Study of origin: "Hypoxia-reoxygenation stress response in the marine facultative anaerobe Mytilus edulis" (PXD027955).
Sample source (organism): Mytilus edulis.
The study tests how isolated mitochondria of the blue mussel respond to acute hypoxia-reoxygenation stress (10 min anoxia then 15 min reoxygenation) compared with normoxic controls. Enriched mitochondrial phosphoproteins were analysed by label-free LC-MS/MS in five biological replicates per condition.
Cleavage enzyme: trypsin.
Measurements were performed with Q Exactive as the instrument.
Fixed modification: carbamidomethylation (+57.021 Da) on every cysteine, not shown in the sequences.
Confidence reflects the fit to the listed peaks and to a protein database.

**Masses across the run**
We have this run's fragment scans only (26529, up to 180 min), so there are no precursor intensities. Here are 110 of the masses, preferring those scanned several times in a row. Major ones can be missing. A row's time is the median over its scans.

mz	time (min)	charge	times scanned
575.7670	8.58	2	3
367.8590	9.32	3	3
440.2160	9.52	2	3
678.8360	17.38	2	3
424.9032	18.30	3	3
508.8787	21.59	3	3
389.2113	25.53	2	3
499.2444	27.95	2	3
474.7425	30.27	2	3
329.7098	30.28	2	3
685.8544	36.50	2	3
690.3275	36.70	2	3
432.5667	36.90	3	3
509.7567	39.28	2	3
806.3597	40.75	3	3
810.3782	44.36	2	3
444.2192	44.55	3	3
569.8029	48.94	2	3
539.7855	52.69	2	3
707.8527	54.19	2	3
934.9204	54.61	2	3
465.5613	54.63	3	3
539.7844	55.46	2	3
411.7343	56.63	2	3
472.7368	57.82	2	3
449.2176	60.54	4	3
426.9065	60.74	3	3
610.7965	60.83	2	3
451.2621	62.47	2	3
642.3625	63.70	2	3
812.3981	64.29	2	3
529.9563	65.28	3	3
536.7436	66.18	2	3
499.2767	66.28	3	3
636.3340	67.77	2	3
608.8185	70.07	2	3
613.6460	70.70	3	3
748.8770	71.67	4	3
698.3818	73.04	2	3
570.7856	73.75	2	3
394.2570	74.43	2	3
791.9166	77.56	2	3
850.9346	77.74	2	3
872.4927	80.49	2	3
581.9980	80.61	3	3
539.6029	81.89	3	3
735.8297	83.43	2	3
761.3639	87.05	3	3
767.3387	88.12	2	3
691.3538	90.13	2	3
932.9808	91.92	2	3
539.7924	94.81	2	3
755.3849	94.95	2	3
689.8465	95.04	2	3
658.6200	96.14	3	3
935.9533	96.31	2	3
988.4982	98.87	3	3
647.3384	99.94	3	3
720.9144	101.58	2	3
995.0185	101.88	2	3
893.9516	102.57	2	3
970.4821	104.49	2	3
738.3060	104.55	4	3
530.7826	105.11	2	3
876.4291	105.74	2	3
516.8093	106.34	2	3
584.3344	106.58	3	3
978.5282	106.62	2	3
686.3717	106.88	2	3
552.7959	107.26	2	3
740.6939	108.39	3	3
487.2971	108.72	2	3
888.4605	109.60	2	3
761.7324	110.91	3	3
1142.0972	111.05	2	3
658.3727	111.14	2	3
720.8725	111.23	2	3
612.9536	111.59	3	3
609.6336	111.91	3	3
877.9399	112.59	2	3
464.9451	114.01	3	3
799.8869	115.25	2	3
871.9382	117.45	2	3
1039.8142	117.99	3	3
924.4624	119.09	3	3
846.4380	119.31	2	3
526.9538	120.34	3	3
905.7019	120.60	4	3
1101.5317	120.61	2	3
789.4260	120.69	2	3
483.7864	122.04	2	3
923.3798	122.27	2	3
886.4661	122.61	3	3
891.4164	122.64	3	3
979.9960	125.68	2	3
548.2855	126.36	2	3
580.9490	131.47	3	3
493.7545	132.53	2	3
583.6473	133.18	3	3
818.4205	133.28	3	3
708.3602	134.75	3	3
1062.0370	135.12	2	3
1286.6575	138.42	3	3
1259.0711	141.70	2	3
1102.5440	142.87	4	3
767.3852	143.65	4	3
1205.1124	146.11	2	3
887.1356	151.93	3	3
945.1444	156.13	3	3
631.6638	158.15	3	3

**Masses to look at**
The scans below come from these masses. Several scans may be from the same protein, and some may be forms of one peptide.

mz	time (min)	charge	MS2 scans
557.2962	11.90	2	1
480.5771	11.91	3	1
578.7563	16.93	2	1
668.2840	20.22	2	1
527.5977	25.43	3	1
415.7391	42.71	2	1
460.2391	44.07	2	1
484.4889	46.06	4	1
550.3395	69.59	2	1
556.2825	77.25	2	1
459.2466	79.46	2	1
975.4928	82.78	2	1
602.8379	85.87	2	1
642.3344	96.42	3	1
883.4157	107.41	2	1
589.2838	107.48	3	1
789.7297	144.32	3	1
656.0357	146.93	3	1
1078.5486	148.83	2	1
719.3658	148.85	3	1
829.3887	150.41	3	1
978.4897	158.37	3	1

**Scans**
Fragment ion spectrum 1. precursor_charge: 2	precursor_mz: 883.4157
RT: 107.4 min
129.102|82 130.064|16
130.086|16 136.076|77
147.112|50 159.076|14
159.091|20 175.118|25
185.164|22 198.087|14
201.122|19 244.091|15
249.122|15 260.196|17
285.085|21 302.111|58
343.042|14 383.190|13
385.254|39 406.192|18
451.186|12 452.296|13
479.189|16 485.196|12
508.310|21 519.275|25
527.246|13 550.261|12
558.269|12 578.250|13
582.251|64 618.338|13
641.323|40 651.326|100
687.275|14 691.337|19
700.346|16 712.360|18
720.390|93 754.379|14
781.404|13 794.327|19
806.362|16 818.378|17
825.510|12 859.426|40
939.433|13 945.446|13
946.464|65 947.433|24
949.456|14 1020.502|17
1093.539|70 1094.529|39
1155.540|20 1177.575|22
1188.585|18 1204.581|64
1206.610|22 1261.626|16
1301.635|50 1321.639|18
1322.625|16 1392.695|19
Assignments: y1-H2O at 129.10, y9 at 1093.54, y8 at 946.46, y1 at 147.11, y5 at 641.32, y7 at 859.43, y10 at 1206.61, y6 at 712.36, y11 at 1321.64, y2 at 260.20, y1-NH3 at 130.09, b3-H2O at 198.09, b2 at 159.08
Rank 1: GTGSAADLFSFAHDEIK - probable
Protein: TRPM2 (MEDL_43346, A0A8S3TJJ3)

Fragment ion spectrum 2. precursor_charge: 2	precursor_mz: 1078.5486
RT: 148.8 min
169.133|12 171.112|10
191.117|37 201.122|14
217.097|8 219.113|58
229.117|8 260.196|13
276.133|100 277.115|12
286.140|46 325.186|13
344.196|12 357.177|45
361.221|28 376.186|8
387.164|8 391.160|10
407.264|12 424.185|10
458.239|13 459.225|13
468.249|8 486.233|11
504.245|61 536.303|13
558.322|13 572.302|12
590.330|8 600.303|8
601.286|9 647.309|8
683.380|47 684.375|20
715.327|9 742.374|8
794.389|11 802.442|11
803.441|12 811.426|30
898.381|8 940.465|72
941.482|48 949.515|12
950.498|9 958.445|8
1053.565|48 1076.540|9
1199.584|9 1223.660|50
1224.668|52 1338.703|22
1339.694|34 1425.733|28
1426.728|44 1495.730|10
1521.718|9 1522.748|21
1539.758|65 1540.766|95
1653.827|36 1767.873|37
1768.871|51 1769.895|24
Assignments: b3 at 276.13, y13 isotope at 1540.77, y7 at 940.47, y13 at 1539.76, b5 at 504.25, b2 at 219.11, y10 isotope at 1224.67, y15 isotope at 1768.87, y10 at 1223.66, y8 at 1053.57, y5 at 683.38, GLD internal at 286.14, AGLD internal at 357.18, y12 isotope at 1426.73, a2 at 191.12, y15 at 1767.87, y6 at 811.43, y12 at 1425.73, y11 at 1338.70, y13-NH3 at 1522.75, LD-CO internal at 201.12, y4 at 536.30, y2 at 260.20, y3 at 407.26, FE internal at 277.12, b5-H2O at 486.23, GL internal at 171.11, FEF internal at 424.19, b12-NH3 at 1199.58, LD internal at 229.12
Rank 1: FAGLDINSDGLIEQFEFIK - secure
Protein: Mytimycin (MEDL_19896, A0A8S3REY8)

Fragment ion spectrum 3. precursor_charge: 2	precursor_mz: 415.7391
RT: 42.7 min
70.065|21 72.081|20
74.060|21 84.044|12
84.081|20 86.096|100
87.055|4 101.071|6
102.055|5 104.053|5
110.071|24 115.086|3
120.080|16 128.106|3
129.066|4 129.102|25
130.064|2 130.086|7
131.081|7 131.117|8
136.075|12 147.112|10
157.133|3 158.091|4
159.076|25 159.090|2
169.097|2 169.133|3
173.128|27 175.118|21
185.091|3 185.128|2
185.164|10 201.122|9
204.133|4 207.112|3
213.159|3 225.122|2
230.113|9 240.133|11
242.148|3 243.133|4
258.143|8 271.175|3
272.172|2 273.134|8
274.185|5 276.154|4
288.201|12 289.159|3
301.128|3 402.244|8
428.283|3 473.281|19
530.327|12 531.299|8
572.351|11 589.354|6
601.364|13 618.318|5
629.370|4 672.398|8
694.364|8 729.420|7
Assignments: immonium L/I at 86.10, b2 at 159.08, a1 at 74.06, y1 at 175.12, y5 at 601.36, y2 at 288.20, y4 at 530.33, immonium E-H2O at 84.04, b3 at 230.11, y6 at 672.40, y7 at 729.42, a2 at 131.08, immonium E at 102.06, y1-NH3 at 158.09, y2-NH3 at 271.18
Rank 1: TGAALELR - secure
Protein: Uncharacterized protein (MEDL_57532, A0A8S3UWB9)

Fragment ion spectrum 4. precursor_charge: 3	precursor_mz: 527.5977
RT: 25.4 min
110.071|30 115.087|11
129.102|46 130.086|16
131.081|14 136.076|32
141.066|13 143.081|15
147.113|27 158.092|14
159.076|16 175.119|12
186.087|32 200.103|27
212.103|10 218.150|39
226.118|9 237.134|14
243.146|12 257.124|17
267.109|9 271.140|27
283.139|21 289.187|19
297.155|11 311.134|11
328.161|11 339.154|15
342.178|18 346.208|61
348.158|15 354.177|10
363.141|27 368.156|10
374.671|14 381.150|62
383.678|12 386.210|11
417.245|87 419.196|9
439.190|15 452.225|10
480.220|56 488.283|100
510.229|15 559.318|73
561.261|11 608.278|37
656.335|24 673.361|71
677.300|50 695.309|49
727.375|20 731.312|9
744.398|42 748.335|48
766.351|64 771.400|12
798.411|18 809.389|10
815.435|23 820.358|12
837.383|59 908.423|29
Assignments: y6 at 488.28, y5 at 417.25, y7 at 559.32, y8 at 673.36, b7 at 766.35, b3 at 381.15, y4 at 346.21, b8 at 837.38, b4 at 480.22, b6-H2O at 677.30, b6 at 695.31, b7-H2O at 748.34, y1-H2O at 129.10, y9 at 744.40, y2 at 218.15, b5 at 608.28, AN internal at 186.09, immonium H at 110.07, b9 at 908.42, AAAG internal at 271.14, y1 at 147.11, AAG internal at 200.10, b3-H2O at 363.14, y8-NH3 at 656.34, y10 at 815.44, y9-NH3 at 727.38, y3 at 289.19, y10-NH3 at 798.41, AAN internal at 257.12, y1-NH3 at 130.09, SA internal at 159.08, b6++ at 348.16, b6-H2O++ at 339.15, AA internal at 143.08, b7-H2O++ at 374.67, HV internal at 237.13, AN-CO internal at 158.09, SA-CO internal at 131.08, SA-H2O internal at 141.07, b7++ at 383.68, b8-NH3 at 820.36, AA-CO internal at 115.09, AAAN internal at 328.16, a8 at 809.39, a4 at 452.23, EH internal at 267.11, b8++ at 419.20
Rank 1: NEHVQSAAANAAAGAAK - secure
Protein: Secretory carrier-associated membrane protein (MEDL_32525, A0A8S3SJW0)

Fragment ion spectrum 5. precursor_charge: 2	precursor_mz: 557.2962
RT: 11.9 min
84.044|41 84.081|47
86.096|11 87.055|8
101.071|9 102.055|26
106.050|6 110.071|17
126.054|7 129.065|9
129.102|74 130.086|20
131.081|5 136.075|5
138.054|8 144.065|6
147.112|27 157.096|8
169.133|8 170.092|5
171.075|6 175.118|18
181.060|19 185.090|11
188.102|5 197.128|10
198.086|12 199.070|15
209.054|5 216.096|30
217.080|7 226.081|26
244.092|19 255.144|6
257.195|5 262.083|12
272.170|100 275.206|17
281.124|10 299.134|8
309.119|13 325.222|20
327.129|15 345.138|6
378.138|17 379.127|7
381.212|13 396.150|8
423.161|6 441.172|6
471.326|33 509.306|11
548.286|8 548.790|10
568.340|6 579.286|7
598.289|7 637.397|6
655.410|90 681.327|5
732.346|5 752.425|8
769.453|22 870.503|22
Assignments: y6 at 655.41, y1-H2O at 129.10, immonium K-NH3 at 84.08, immonium E-H2O at 84.04, y4 at 471.33, a2 at 216.10, y1 at 147.11, a1 at 102.06, b2-H2O at 226.08, y8 at 870.50, y7 at 769.45, PVK internal at 325.22, y1-NH3 at 130.09, b2 at 244.09, y2 at 275.21, b3-H2O at 327.13, PSPV internal at 381.21, PSPVK internal at 509.31, NPS-H2O internal at 281.12, parent-H2O++ isotope at 548.79, NPS internal at 299.13, parent-H2O++ at 548.29, y7-NH3 at 752.43, immonium N at 87.06, b3 at 345.14, y6-H2O at 637.40, b4-H2O at 441.17, y2-H2O at 257.20
Rank 1: ENTNPSPVKK - secure
Protein: Uncharacterized protein (MEDL_57532, A0A8S3UWB9)

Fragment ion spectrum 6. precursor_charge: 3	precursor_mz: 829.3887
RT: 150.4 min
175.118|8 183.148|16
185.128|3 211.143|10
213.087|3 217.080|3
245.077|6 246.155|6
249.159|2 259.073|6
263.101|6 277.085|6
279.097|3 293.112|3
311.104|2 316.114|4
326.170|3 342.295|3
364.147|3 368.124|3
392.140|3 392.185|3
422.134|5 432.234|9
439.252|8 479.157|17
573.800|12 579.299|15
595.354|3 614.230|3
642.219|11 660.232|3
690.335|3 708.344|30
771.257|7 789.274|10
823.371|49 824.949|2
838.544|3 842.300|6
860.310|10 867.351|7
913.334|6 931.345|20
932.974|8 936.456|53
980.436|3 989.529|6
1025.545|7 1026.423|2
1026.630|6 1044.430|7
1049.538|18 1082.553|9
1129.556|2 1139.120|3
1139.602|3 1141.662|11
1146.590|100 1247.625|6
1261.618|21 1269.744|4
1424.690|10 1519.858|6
Assignments: no ion series assigned
Rank 1: no peptide assigned

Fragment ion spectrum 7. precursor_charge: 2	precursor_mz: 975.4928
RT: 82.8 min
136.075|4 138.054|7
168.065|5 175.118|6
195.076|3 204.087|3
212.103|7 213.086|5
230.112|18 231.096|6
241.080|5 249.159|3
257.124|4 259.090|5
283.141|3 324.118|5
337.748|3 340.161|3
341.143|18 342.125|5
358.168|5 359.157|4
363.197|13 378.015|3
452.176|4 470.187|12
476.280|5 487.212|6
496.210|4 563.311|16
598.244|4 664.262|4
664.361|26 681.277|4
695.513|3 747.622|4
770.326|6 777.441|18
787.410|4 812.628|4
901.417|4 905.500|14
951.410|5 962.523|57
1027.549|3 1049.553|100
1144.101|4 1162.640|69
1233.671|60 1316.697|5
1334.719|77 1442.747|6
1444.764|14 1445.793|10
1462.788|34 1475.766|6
Assignments: y10 at 1049.55, y13 at 1334.72, y11 at 1162.64, y12 at 1233.67, y9 at 962.52, y14 at 1462.79, y6 at 664.36, TQ internal at 230.11, ETQ-H2O internal at 341.14, y7 at 777.44, y5 at 563.31, y8 at 905.50, y14-H2O at 1444.76, y3 at 363.20, b4-H2O at 470.19, TQ-H2O internal at 212.10, a2 at 231.10, b7-H2O at 770.33, y1 at 175.12, ETQQ internal at 487.21, TQQ internal at 358.17, b3-H2O at 342.13, y4 at 476.28, b2 at 259.09, y13-H2O at 1316.70, b2-H2O at 241.08, b5-H2O at 598.24, ETQ internal at 359.16, QQ internal at 257.12, y15-NH3++ at 787.41, b8 at 901.42, TQQ-H2O internal at 340.16
Rank 1: EETQQTALSGQITSLSTR - secure
Protein: T-complex protein 11 X-linked protein 1 (MEDL_66612, A0A8S3VCE6)

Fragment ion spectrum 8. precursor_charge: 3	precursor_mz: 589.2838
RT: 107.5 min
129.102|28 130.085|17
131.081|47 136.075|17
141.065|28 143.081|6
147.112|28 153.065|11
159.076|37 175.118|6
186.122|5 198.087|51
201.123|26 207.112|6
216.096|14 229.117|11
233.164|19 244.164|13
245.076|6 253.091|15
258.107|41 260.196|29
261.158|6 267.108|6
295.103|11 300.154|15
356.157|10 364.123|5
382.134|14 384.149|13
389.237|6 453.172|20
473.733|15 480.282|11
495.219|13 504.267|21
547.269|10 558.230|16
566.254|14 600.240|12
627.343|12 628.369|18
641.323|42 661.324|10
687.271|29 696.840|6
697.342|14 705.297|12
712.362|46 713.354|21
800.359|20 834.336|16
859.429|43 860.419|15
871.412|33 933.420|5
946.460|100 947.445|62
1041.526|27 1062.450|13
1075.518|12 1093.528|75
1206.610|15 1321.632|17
The same neutral mass as scan 1, at another charge and at about the same time. The peaks in common include scan 1's y2, y5, y6, y7, y8, y9, y10 and y11.
Assignments: y8 at 946.46, y9 at 1093.53, b3-H2O at 198.09, a2 at 131.08, y6 at 712.36, y7 at 859.43, y5 at 641.32, AAD internal at 258.11, b2 at 159.08, y2 at 260.20, y1-H2O at 129.10, y1 at 147.11, b2-H2O at 141.07, DL-CO internal at 201.12, y4 at 504.27, AHDE internal at 453.17, LF-CO internal at 233.16, y1-NH3 at 130.09, y11 at 1321.63, y8++ at 473.73, ADL internal at 300.15, y10 at 1206.61, HD internal at 253.09, b3 at 216.10, HDE internal at 382.13, HDEI internal at 495.22, y9-H2O at 1075.52, DL internal at 229.12, b5-H2O at 356.16, y11++ at 661.32, y9++ at 547.27, LF internal at 261.16, DE internal at 245.08, AA internal at 143.08, y3 at 389.24, y12++ at 696.84, HDE-H2O internal at 364.12
Rank 1: GTGSAADLFSFAHDEIK - secure
Protein: TRPM2 (MEDL_43346, A0A8S3TJJ3)

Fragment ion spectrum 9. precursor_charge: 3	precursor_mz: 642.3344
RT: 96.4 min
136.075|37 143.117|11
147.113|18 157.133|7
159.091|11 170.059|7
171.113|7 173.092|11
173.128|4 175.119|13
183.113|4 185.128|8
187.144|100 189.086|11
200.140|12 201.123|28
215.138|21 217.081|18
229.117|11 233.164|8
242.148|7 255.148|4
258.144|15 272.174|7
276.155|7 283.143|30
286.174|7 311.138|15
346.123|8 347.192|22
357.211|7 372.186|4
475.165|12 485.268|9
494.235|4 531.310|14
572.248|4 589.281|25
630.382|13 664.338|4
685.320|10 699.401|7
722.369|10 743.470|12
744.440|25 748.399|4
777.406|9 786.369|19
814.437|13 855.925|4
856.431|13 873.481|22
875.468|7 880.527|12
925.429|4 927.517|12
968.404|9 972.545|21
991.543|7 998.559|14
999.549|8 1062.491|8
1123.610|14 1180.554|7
Assignments: a2 at 187.14, y3 at 347.19, b2 at 215.14, y1 at 147.11, y2-H2O at 258.14, y10 at 1123.61, y5 at 531.31, y6 at 630.38, y8 at 880.53, y7 at 743.47, SEEE internal at 475.17, SEE internal at 346.12, y2 at 276.16, y15++ at 855.93, IDQH internal at 494.24
Rank 1: TLSEEEIDQHLVAIAEK - secure
Protein: Proteasome subunit alpha type (MEDL_52986, A0A8S3UDH9)

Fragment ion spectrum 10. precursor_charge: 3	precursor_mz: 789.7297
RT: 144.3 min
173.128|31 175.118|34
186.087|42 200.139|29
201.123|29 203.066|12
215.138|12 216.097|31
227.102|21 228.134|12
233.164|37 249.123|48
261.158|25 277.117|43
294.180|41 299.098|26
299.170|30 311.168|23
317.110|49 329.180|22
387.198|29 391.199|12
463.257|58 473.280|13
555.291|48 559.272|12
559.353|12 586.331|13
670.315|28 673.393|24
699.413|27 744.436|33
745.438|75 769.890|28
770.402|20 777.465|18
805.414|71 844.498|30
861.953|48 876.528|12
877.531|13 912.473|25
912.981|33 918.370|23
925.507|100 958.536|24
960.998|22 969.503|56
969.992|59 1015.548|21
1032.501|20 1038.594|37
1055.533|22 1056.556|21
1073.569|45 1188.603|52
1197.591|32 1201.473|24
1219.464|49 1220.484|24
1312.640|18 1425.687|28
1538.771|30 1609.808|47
Assignments: y13++ at 805.41, y16++ at 969.50, b3 at 317.11, y14++ at 861.95, y4 at 555.29, y13 at 1609.81, y2 at 294.18, y15++ isotope at 912.98, y9 at 1197.59, y12 at 1538.77, y12++ at 769.89, y5 at 670.32, y11 at 1425.69, b3-H2O at 299.10, y15++ at 912.47, INT-H2O internal at 311.17, INT internal at 329.18, y16-NH3++ at 961.00, y10 at 1312.64, y3-NH3 at 391.20, b2 at 203.07
Rank 1: DSNINTIALLDERLEDFNFK - secure
Protein: TRPM2 (MEDL_43346, A0A8S3TJJ3)

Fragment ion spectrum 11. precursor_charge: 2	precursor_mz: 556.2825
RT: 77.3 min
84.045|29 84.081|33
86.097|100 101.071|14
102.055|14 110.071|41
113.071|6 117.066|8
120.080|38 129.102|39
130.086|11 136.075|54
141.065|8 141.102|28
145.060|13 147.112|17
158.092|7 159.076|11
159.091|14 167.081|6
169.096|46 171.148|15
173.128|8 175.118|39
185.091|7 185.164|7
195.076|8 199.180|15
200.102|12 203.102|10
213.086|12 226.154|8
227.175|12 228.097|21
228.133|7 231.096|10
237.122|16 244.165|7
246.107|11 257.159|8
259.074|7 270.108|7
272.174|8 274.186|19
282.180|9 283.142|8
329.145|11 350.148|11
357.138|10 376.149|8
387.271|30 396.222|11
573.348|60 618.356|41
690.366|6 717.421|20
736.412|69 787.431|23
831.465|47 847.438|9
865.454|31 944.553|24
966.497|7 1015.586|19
Assignments: immonium L/I at 86.10, y5 at 736.41, y4 at 573.35, immonium Y at 136.08, y1 at 175.12, y6 at 865.45, y3 at 387.27, immonium E-H2O at 84.05, b3-H2O at 228.10, y2 at 274.19, immonium W at 159.09, immonium E at 102.06, b2 at 145.06, TE-H2O internal at 213.09, b3 at 246.11, YW internal at 350.15, GT internal at 159.08, b4-H2O at 357.14, TE-CO internal at 203.10, TE internal at 231.10, y6-H2O at 847.44, y2-NH3 at 257.16, a2 at 117.07, GT-H2O internal at 141.07, y1-NH3 at 158.09, y7 at 966.50
Rank 1: SGTEYWIVR isolated at M+1 - secure
Protein: cathepsin X (MEDL_13750, A0A8S3R1M6)

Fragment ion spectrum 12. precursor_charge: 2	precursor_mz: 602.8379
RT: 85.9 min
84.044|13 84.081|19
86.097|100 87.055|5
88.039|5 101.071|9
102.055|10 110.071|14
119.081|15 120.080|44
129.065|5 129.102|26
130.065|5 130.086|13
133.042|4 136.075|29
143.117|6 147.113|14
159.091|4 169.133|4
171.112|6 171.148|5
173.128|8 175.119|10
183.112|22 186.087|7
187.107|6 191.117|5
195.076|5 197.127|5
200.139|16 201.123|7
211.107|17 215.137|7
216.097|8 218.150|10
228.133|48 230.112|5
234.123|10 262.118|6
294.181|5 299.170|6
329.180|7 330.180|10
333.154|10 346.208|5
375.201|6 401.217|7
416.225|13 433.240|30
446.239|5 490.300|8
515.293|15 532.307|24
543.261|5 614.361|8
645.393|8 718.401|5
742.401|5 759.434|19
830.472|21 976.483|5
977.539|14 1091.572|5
Assignments: immonium L/I at 86.10, b2 at 228.13, immonium F at 120.08, y4 at 433.24, y1-H2O at 129.10, y5 at 532.31, y8 at 830.47, immonium K-NH3 at 84.08, y7 at 759.43, b2-NH3 at 211.11, a2 at 200.14, y1 at 147.11, y9 at 977.54, y1-NH3 at 130.09, immonium Q-NH3 at 84.04, NF-CO internal at 234.12, NFA internal at 333.15, y2 at 218.15, immonium Q at 101.07, SQ internal at 216.10, y6 at 645.39, AN internal at 186.09, y3-NH3 at 329.18, y2-NH3 at 201.12, NF internal at 262.12, b3 at 375.20, VS internal at 187.11, ANI internal at 299.17, y3 at 346.21, b4 at 446.24, immonium N at 87.06, y7-NH3 at 742.40, y10 at 1091.57
Rank 1: LNFANIVSQAK - secure
Protein: Uncharacterized protein (MEDL_55867, A0A8S3UIQ6)

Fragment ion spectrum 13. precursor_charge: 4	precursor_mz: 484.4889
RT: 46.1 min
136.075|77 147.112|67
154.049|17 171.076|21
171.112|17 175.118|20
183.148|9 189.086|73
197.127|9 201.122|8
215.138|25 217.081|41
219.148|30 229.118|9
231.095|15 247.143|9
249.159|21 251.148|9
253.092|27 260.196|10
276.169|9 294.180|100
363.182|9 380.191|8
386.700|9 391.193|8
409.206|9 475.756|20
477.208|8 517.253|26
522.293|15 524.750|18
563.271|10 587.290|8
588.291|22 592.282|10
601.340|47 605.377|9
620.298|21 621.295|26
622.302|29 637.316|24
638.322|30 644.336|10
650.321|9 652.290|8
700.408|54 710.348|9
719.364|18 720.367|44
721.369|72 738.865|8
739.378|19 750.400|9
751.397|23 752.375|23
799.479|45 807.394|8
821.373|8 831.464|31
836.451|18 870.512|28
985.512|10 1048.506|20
Assignments: y2 at 294.18, a2 at 189.09, y1 at 147.11, b2 at 217.08, y6 at 752.38, y4 at 522.29, b10++ at 592.28, y3 at 409.21, y2-H2O at 276.17, ELH internal at 380.19, y12++ at 738.87, y3-H2O at 391.19, b14++ at 821.37
Rank 1: SEELHDKTDKTELDFK - probable
Protein: Uncharacterized protein (MEDL_56642, A0A8S3UQF4)
Looks chimeric with: VAVVNQLAR, charge 2, m/z 485.30; its peaks: b2 at 171.11, y1 at 175.12, y5 at 601.34, y6 at 700.41, y7 at 799.48, y8 at 870.51

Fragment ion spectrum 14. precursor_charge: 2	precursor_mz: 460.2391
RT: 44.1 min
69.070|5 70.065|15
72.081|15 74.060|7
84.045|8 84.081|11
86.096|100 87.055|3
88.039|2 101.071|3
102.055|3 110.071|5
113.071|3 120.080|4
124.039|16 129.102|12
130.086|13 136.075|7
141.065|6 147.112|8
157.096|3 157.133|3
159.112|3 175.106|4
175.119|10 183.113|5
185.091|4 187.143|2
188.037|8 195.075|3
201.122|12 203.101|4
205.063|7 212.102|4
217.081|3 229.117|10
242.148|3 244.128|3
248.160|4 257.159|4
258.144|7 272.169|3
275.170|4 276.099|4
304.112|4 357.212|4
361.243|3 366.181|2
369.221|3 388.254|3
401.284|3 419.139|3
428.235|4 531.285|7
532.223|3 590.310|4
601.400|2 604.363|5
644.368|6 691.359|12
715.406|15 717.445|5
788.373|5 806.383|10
Assignments: immonium L/I at 86.10, y1-NH3 at 130.09, y1-H2O at 129.10, y6 at 691.36, a2 at 201.12, immonium K-NH3 at 84.08, y7 at 806.38, b2 at 229.12, y1 at 147.11, immonium Q-NH3 at 84.05, y2-NH3 at 258.14, immonium T at 74.06, y7-H2O at 788.37, y2 at 275.17, DTS internal at 304.11, y5 at 590.31, y2-H2O at 257.16, DTSD internal at 419.14, LQ internal at 242.15, y3 at 388.25, immonium Q at 101.07, DT internal at 217.08, b5 at 532.22, immonium D at 88.04
Rank 1: IDTSDLQK - secure
Protein: Secretory carrier-associated membrane protein (MEDL_32525, A0A8S3SJW0)

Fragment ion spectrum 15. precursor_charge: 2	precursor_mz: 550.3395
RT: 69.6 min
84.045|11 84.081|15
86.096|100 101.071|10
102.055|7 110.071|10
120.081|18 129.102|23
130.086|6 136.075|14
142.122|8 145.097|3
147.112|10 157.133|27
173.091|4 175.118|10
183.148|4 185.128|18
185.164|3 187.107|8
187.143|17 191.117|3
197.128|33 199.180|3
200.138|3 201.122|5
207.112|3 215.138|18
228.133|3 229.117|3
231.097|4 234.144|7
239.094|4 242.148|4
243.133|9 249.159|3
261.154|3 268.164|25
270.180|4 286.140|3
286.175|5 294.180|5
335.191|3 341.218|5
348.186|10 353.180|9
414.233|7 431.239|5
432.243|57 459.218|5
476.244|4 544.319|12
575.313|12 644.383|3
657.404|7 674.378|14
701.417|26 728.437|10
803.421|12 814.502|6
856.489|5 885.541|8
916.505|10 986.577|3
Assignments: immonium L/I at 86.10, y4 at 432.24, b2-H2O at 197.13, AI-CO internal at 157.13, y7 at 701.42, b3-H2O at 268.16, y1-H2O at 129.10, b2 at 215.14, AI internal at 185.13, a2 at 187.14, immonium K-NH3 at 84.08, y1 at 147.11, y9 at 885.54, y4-H2O at 414.23, y2 at 234.14, y8 at 814.50, y1-NH3 at 130.09, AIGV internal at 341.22, b3 at 286.18, IGV internal at 270.18, TA internal at 173.09, AIG internal at 242.15, y10 at 986.58, PTS internal at 286.14, y3 at 335.19, TA-CO internal at 145.10
Rank 1: ITAIGVIPTSK - secure
Protein: TRPM2 (MEDL_43346, A0A8S3TJJ3)

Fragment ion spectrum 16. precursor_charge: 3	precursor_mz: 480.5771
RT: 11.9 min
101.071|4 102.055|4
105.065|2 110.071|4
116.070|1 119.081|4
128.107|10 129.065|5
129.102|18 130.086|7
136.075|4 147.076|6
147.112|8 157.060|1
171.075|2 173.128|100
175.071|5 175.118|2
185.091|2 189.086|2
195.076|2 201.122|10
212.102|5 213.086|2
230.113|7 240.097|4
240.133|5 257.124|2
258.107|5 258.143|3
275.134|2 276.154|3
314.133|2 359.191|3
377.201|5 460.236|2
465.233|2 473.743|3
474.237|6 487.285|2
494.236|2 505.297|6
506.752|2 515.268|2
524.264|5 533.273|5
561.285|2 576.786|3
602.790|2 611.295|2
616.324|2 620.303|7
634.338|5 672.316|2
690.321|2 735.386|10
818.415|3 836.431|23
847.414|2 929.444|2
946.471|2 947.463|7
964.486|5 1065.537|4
Assignments: a2 at 173.13, y7 at 836.43, y1-H2O at 129.10, b2 at 201.12, y6 at 735.39, y1 at 147.11, TQ internal at 230.11, y1-NH3 at 130.09, y11++ at 620.30, y8-NH3 at 947.46, SS-CO internal at 147.08, y4 at 505.30, y8-NH3++ at 474.24, y3 at 377.20, y9++ at 533.27, SS internal at 175.07, y8 at 964.49, y5 at 634.34, TQ-H2O internal at 212.10, y9-H2O++ at 524.26, immonium Q at 101.07, immonium E at 102.06, y9 at 1065.54, y3-H2O at 359.19, y2-H2O at 258.14, y7-H2O at 818.42, y8-H2O++ at 473.74, y2 at 276.15, y10++ at 576.79, ST-H2O internal at 171.08, y8-H2O at 946.47, y11-H2O++ at 611.30, y4-H2O at 487.29, y5-H2O at 616.32, ST internal at 189.09, TTEK internal at 460.24, SS-H2O internal at 157.06
Rank 1: SISSTQTTEKTEK - secure
Protein: Uncharacterized protein (MEDL_57532, A0A8S3UWB9)

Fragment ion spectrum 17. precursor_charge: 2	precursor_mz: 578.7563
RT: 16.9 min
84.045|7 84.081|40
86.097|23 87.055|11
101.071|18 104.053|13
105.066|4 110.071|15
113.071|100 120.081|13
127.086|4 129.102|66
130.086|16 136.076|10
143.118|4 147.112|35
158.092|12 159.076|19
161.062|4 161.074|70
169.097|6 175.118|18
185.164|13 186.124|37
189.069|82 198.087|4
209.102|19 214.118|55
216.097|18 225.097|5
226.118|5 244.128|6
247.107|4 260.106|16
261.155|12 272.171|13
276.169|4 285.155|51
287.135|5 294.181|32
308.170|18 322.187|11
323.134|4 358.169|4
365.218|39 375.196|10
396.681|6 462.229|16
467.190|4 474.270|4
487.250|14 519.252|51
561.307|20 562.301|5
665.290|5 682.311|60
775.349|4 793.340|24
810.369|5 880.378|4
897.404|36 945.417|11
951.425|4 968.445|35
Assignments: b2 at 189.07, a2 at 161.07, y1-H2O at 129.10, y6 at 682.31, y5 at 519.25, immonium K-NH3 at 84.08, y8 at 897.40, y1 at 147.11, y9 at 968.45, y7-NH3 at 793.34, AS internal at 159.08, immonium Q at 101.07, SQ internal at 216.10, b3 at 260.11, y1-NH3 at 130.09, y4 at 462.23, immonium M at 104.05, y2 at 261.16, immonium N at 87.06, immonium Y at 136.08, y3 at 375.20, immonium Q-NH3 at 84.05, y2-NH3 at 244.13, y7-H2O++ at 396.68, y6-NH3 at 665.29, ASQ internal at 287.14, y7 at 810.37, y3-NH3 at 358.17, SQ-H2O internal at 198.09, y9-NH3 at 951.43, y8-NH3 at 880.38
Rank 1: GMASQYGSNNK - secure
Protein: Secretory carrier-associated membrane protein (MEDL_32525, A0A8S3SJW0)

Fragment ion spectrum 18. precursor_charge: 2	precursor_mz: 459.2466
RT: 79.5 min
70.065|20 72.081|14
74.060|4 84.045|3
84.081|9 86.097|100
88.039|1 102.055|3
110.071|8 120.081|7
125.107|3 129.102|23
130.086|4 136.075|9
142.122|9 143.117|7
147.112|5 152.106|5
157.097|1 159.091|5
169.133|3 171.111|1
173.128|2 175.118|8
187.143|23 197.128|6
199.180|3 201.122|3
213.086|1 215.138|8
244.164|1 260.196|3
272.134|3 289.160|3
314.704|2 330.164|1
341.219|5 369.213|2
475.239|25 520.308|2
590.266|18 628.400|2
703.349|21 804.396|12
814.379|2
Assignments: immonium L/I at 86.10, y3 at 475.24, a2 at 187.14, y5 at 703.35, y4 at 590.27, y6 at 804.40, y1 at 175.12, b2 at 215.14, b2-H2O at 197.13, immonium W at 159.09, immonium T at 74.06, y2-NH3 at 272.13, y2 at 289.16, TLD internal at 330.16, immonium D at 88.04
Rank 1: LTLDWNR - secure
Protein: TRPM2 (MEDL_43346, A0A8S3TJJ3)

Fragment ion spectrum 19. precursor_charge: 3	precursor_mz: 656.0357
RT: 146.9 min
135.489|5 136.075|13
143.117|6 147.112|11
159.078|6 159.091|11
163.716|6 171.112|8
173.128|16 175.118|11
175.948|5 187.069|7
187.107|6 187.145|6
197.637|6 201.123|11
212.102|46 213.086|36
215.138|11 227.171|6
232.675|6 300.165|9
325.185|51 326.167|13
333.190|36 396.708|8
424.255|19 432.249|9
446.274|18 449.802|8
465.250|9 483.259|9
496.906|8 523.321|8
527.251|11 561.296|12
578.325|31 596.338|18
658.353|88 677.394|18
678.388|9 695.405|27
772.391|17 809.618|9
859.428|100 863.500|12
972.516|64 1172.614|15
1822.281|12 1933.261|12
Assignments: y7 at 859.43, y5 at 658.35, y8 at 972.52, PNI internal at 325.19, PN internal at 212.10, PD internal at 213.09, y2 at 333.19, b6-H2O at 578.33, b7 at 695.41, PNIV internal at 424.26, b6 at 596.34, b7-H2O at 677.39, y3 at 446.27, y6 at 772.39, SI-CO internal at 173.13, y10 at 1172.61, PDL internal at 326.17, y4 at 561.30, b9-H2O at 863.50, SI internal at 201.12, immonium W at 159.09, y1 at 147.11, b5 at 483.26, PNIVV internal at 523.32, b2 at 171.11, a2 at 143.12, VS internal at 187.11, GT internal at 159.08
Rank 1: LGTPNIVVSIISNPDLWK - secure
Protein: TRPM2 (MEDL_43346, A0A8S3TJJ3)

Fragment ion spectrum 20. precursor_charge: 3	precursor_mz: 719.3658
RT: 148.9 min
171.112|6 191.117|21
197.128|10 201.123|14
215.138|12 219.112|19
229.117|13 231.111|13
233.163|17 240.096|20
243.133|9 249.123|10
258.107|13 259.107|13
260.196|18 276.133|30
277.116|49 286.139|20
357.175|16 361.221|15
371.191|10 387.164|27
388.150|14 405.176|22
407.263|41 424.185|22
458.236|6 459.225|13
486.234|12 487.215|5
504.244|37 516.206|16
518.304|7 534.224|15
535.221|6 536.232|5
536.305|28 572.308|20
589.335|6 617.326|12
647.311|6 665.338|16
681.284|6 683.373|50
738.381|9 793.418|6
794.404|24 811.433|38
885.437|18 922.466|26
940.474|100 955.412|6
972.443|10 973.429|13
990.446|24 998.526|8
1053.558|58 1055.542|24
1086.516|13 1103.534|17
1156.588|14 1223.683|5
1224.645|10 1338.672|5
Same neutral mass as scan 2, at another charge and at about the same time. Shared peaks include that scan's b5, y2, y3, y4, y5, y6, y7 and y8.
Assignments: y7 at 940.47, y8 at 1053.56, y5 at 683.37, FE internal at 277.12, y3 at 407.26, y6 at 811.43, b5 at 504.24, b3 at 276.13, y4 at 536.31, EQF-H2O internal at 387.16, y7-H2O at 922.47, b10 at 990.45, y6-NH3 at 794.40, FEF internal at 424.19, EQF internal at 405.18, a2 at 191.12, GLD internal at 286.14, EQ-H2O internal at 240.10, b2 at 219.11, y2 at 260.20, b11 at 1103.53, AGLD internal at 357.18, LD-CO internal at 201.12, FE-H2O internal at 259.11, b10-NH3 at 973.43, b11-NH3 at 1086.52, EQ internal at 258.11, LD internal at 229.12, IE-CO internal at 215.14, b5-H2O at 486.23, b6 at 617.33, FE-CO internal at 249.12, b10-H2O at 972.44, IEQ internal at 371.19, IE internal at 243.13, a6 at 589.34, y6-H2O at 793.42, GL internal at 171.11
Rank 1: FAGLDINSDGLIEQFEFIK - secure
Protein: Mytimycin (MEDL_19896, A0A8S3REY8)

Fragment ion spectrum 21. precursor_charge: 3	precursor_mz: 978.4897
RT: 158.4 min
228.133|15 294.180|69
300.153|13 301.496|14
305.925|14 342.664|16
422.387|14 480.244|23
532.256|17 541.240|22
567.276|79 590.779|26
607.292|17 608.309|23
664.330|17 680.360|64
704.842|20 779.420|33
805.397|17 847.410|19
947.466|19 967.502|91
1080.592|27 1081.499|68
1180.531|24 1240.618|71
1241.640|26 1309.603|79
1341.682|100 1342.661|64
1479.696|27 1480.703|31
Assignments: y12 at 1341.68, y9 at 967.50, y5 at 567.28, b11 at 1309.60, y11 at 1240.62, y2 at 294.18, b9 at 1081.50, y6 at 680.36, y7 at 779.42, b13 isotope at 1480.70, y10 at 1080.59, b13 at 1479.70, b10++ at 590.78, y4 at 480.24, b9++ at 541.24, b12++ at 704.84, b15++ at 847.41, b9-H2O++ at 532.26, EAV internal at 300.15
Rank 1: KQDFTFNEAVEVAITCLSTVLSADFK - secure
Protein: Proteasome subunit alpha type (MEDL_52986, A0A8S3UDH9)

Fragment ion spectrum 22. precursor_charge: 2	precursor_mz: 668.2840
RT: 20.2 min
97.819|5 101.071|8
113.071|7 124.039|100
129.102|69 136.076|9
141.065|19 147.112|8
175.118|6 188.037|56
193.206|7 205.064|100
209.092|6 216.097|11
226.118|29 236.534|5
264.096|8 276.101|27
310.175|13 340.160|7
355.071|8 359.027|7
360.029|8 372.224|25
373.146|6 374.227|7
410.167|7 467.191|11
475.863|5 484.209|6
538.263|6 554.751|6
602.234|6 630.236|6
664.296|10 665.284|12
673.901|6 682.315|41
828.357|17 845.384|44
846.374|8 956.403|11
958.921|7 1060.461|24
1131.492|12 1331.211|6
Assignments: b2 at 205.06, y7 at 845.38, y6 at 682.32, b3 at 276.10, y9 at 1060.46, b2-CH4SO at 141.07, y7-NH3 at 828.36, y2 at 310.18, y10 at 1131.49, y6-NH3 at 665.28, y8-NH3 at 956.40, SQ internal at 216.10, y6-H2O at 664.30, immonium Y at 136.08, immonium Q at 101.07, GSNN internal at 373.15, y4 at 538.26
Rank 1: GM[Oxidation]ASQYGSNNKY - secure
Protein: Secretory carrier-associated membrane protein (MEDL_32525, A0A8S3SJW0)

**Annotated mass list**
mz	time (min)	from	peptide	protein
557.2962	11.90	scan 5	ENTNPSPVKK	Uncharacterized protein (A0A8S3UWB9)
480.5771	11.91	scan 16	SISSTQTTEKTEK	Uncharacterized protein (A0A8S3UWB9)
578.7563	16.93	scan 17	GMASQYGSNNK	Secretory carrier-associated membrane protein (A0A8S3SJW0)
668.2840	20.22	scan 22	GM[Oxidation]ASQYGSNNKY	Secretory carrier-associated membrane protein (A0A8S3SJW0)
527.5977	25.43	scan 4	NEHVQSAAANAAAGAAK	Secretory carrier-associated membrane protein (A0A8S3SJW0)
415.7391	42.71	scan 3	TGAALELR	Uncharacterized protein (A0A8S3UWB9)
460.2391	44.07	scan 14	IDTSDLQK	Secretory carrier-associated membrane protein (A0A8S3SJW0)
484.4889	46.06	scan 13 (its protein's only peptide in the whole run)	SEELHDKTDKTELDFK	Uncharacterized protein (A0A8S3UQF4) (rests on one peptide)
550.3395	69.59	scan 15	ITAIGVIPTSK	TRPM2 (A0A8S3TJJ3)
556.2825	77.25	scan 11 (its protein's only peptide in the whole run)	SGTEYWIVR isolated at M+1	cathepsin X (A0A8S3R1M6) (rests on one peptide)
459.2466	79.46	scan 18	LTLDWNR	TRPM2 (A0A8S3TJJ3)
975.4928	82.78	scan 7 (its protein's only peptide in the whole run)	EETQQTALSGQITSLSTR	T-complex protein 11 X-linked protein 1 (A0A8S3VCE6) (rests on one peptide)
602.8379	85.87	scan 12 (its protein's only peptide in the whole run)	LNFANIVSQAK	Uncharacterized protein (A0A8S3UIQ6) (rests on one peptide)
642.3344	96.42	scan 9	TLSEEEIDQHLVAIAEK	Proteasome subunit alpha type (A0A8S3UDH9)
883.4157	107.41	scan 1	GTGSAADLFSFAHDEIK	TRPM2 (A0A8S3TJJ3)
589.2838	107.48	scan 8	GTGSAADLFSFAHDEIK	TRPM2 (A0A8S3TJJ3)
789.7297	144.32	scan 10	DSNINTIALLDERLEDFNFK	TRPM2 (A0A8S3TJJ3)
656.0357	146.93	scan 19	LGTPNIVVSIISNPDLWK	TRPM2 (A0A8S3TJJ3)
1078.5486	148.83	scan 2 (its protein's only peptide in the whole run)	FAGLDINSDGLIEQFEFIK	Mytimycin (A0A8S3REY8) (rests on one peptide)
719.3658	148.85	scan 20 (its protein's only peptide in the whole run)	FAGLDINSDGLIEQFEFIK	Mytimycin (A0A8S3REY8) (rests on one peptide)
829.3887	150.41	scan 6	unassigned	-
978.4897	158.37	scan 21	KQDFTFNEAVEVAITCLSTVLSADFK	Proteasome subunit alpha type (A0A8S3UDH9)

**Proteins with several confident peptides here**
- Scans 1, 8, 10, 15, 18 and 19: 5 peptides of TRPM2 (MEDL_43346, A0A8S3TJJ3). These scans cover residues 85-102, 175-185, 304-320, 422-428 and 644-663 of its 1274 residues.
- Scans 3, 5 and 16: 3 peptides of Uncharacterized protein (MEDL_57532, A0A8S3UWB9). These scans cover residues 6-13, 179-188 and 194-206 of its 607 residues.
- Scans 4, 14, 17 and 22: 4 peptides of Secretory carrier-associated membrane protein (MEDL_32525, A0A8S3SJW0). These scans cover residues 78-85 and 338-366 of its 366 residues.
- Scans 9 and 21: 2 peptides of Proteasome subunit alpha type (MEDL_52986, A0A8S3UDH9). These scans cover residues 186-211 and 229-245 of its 246 residues.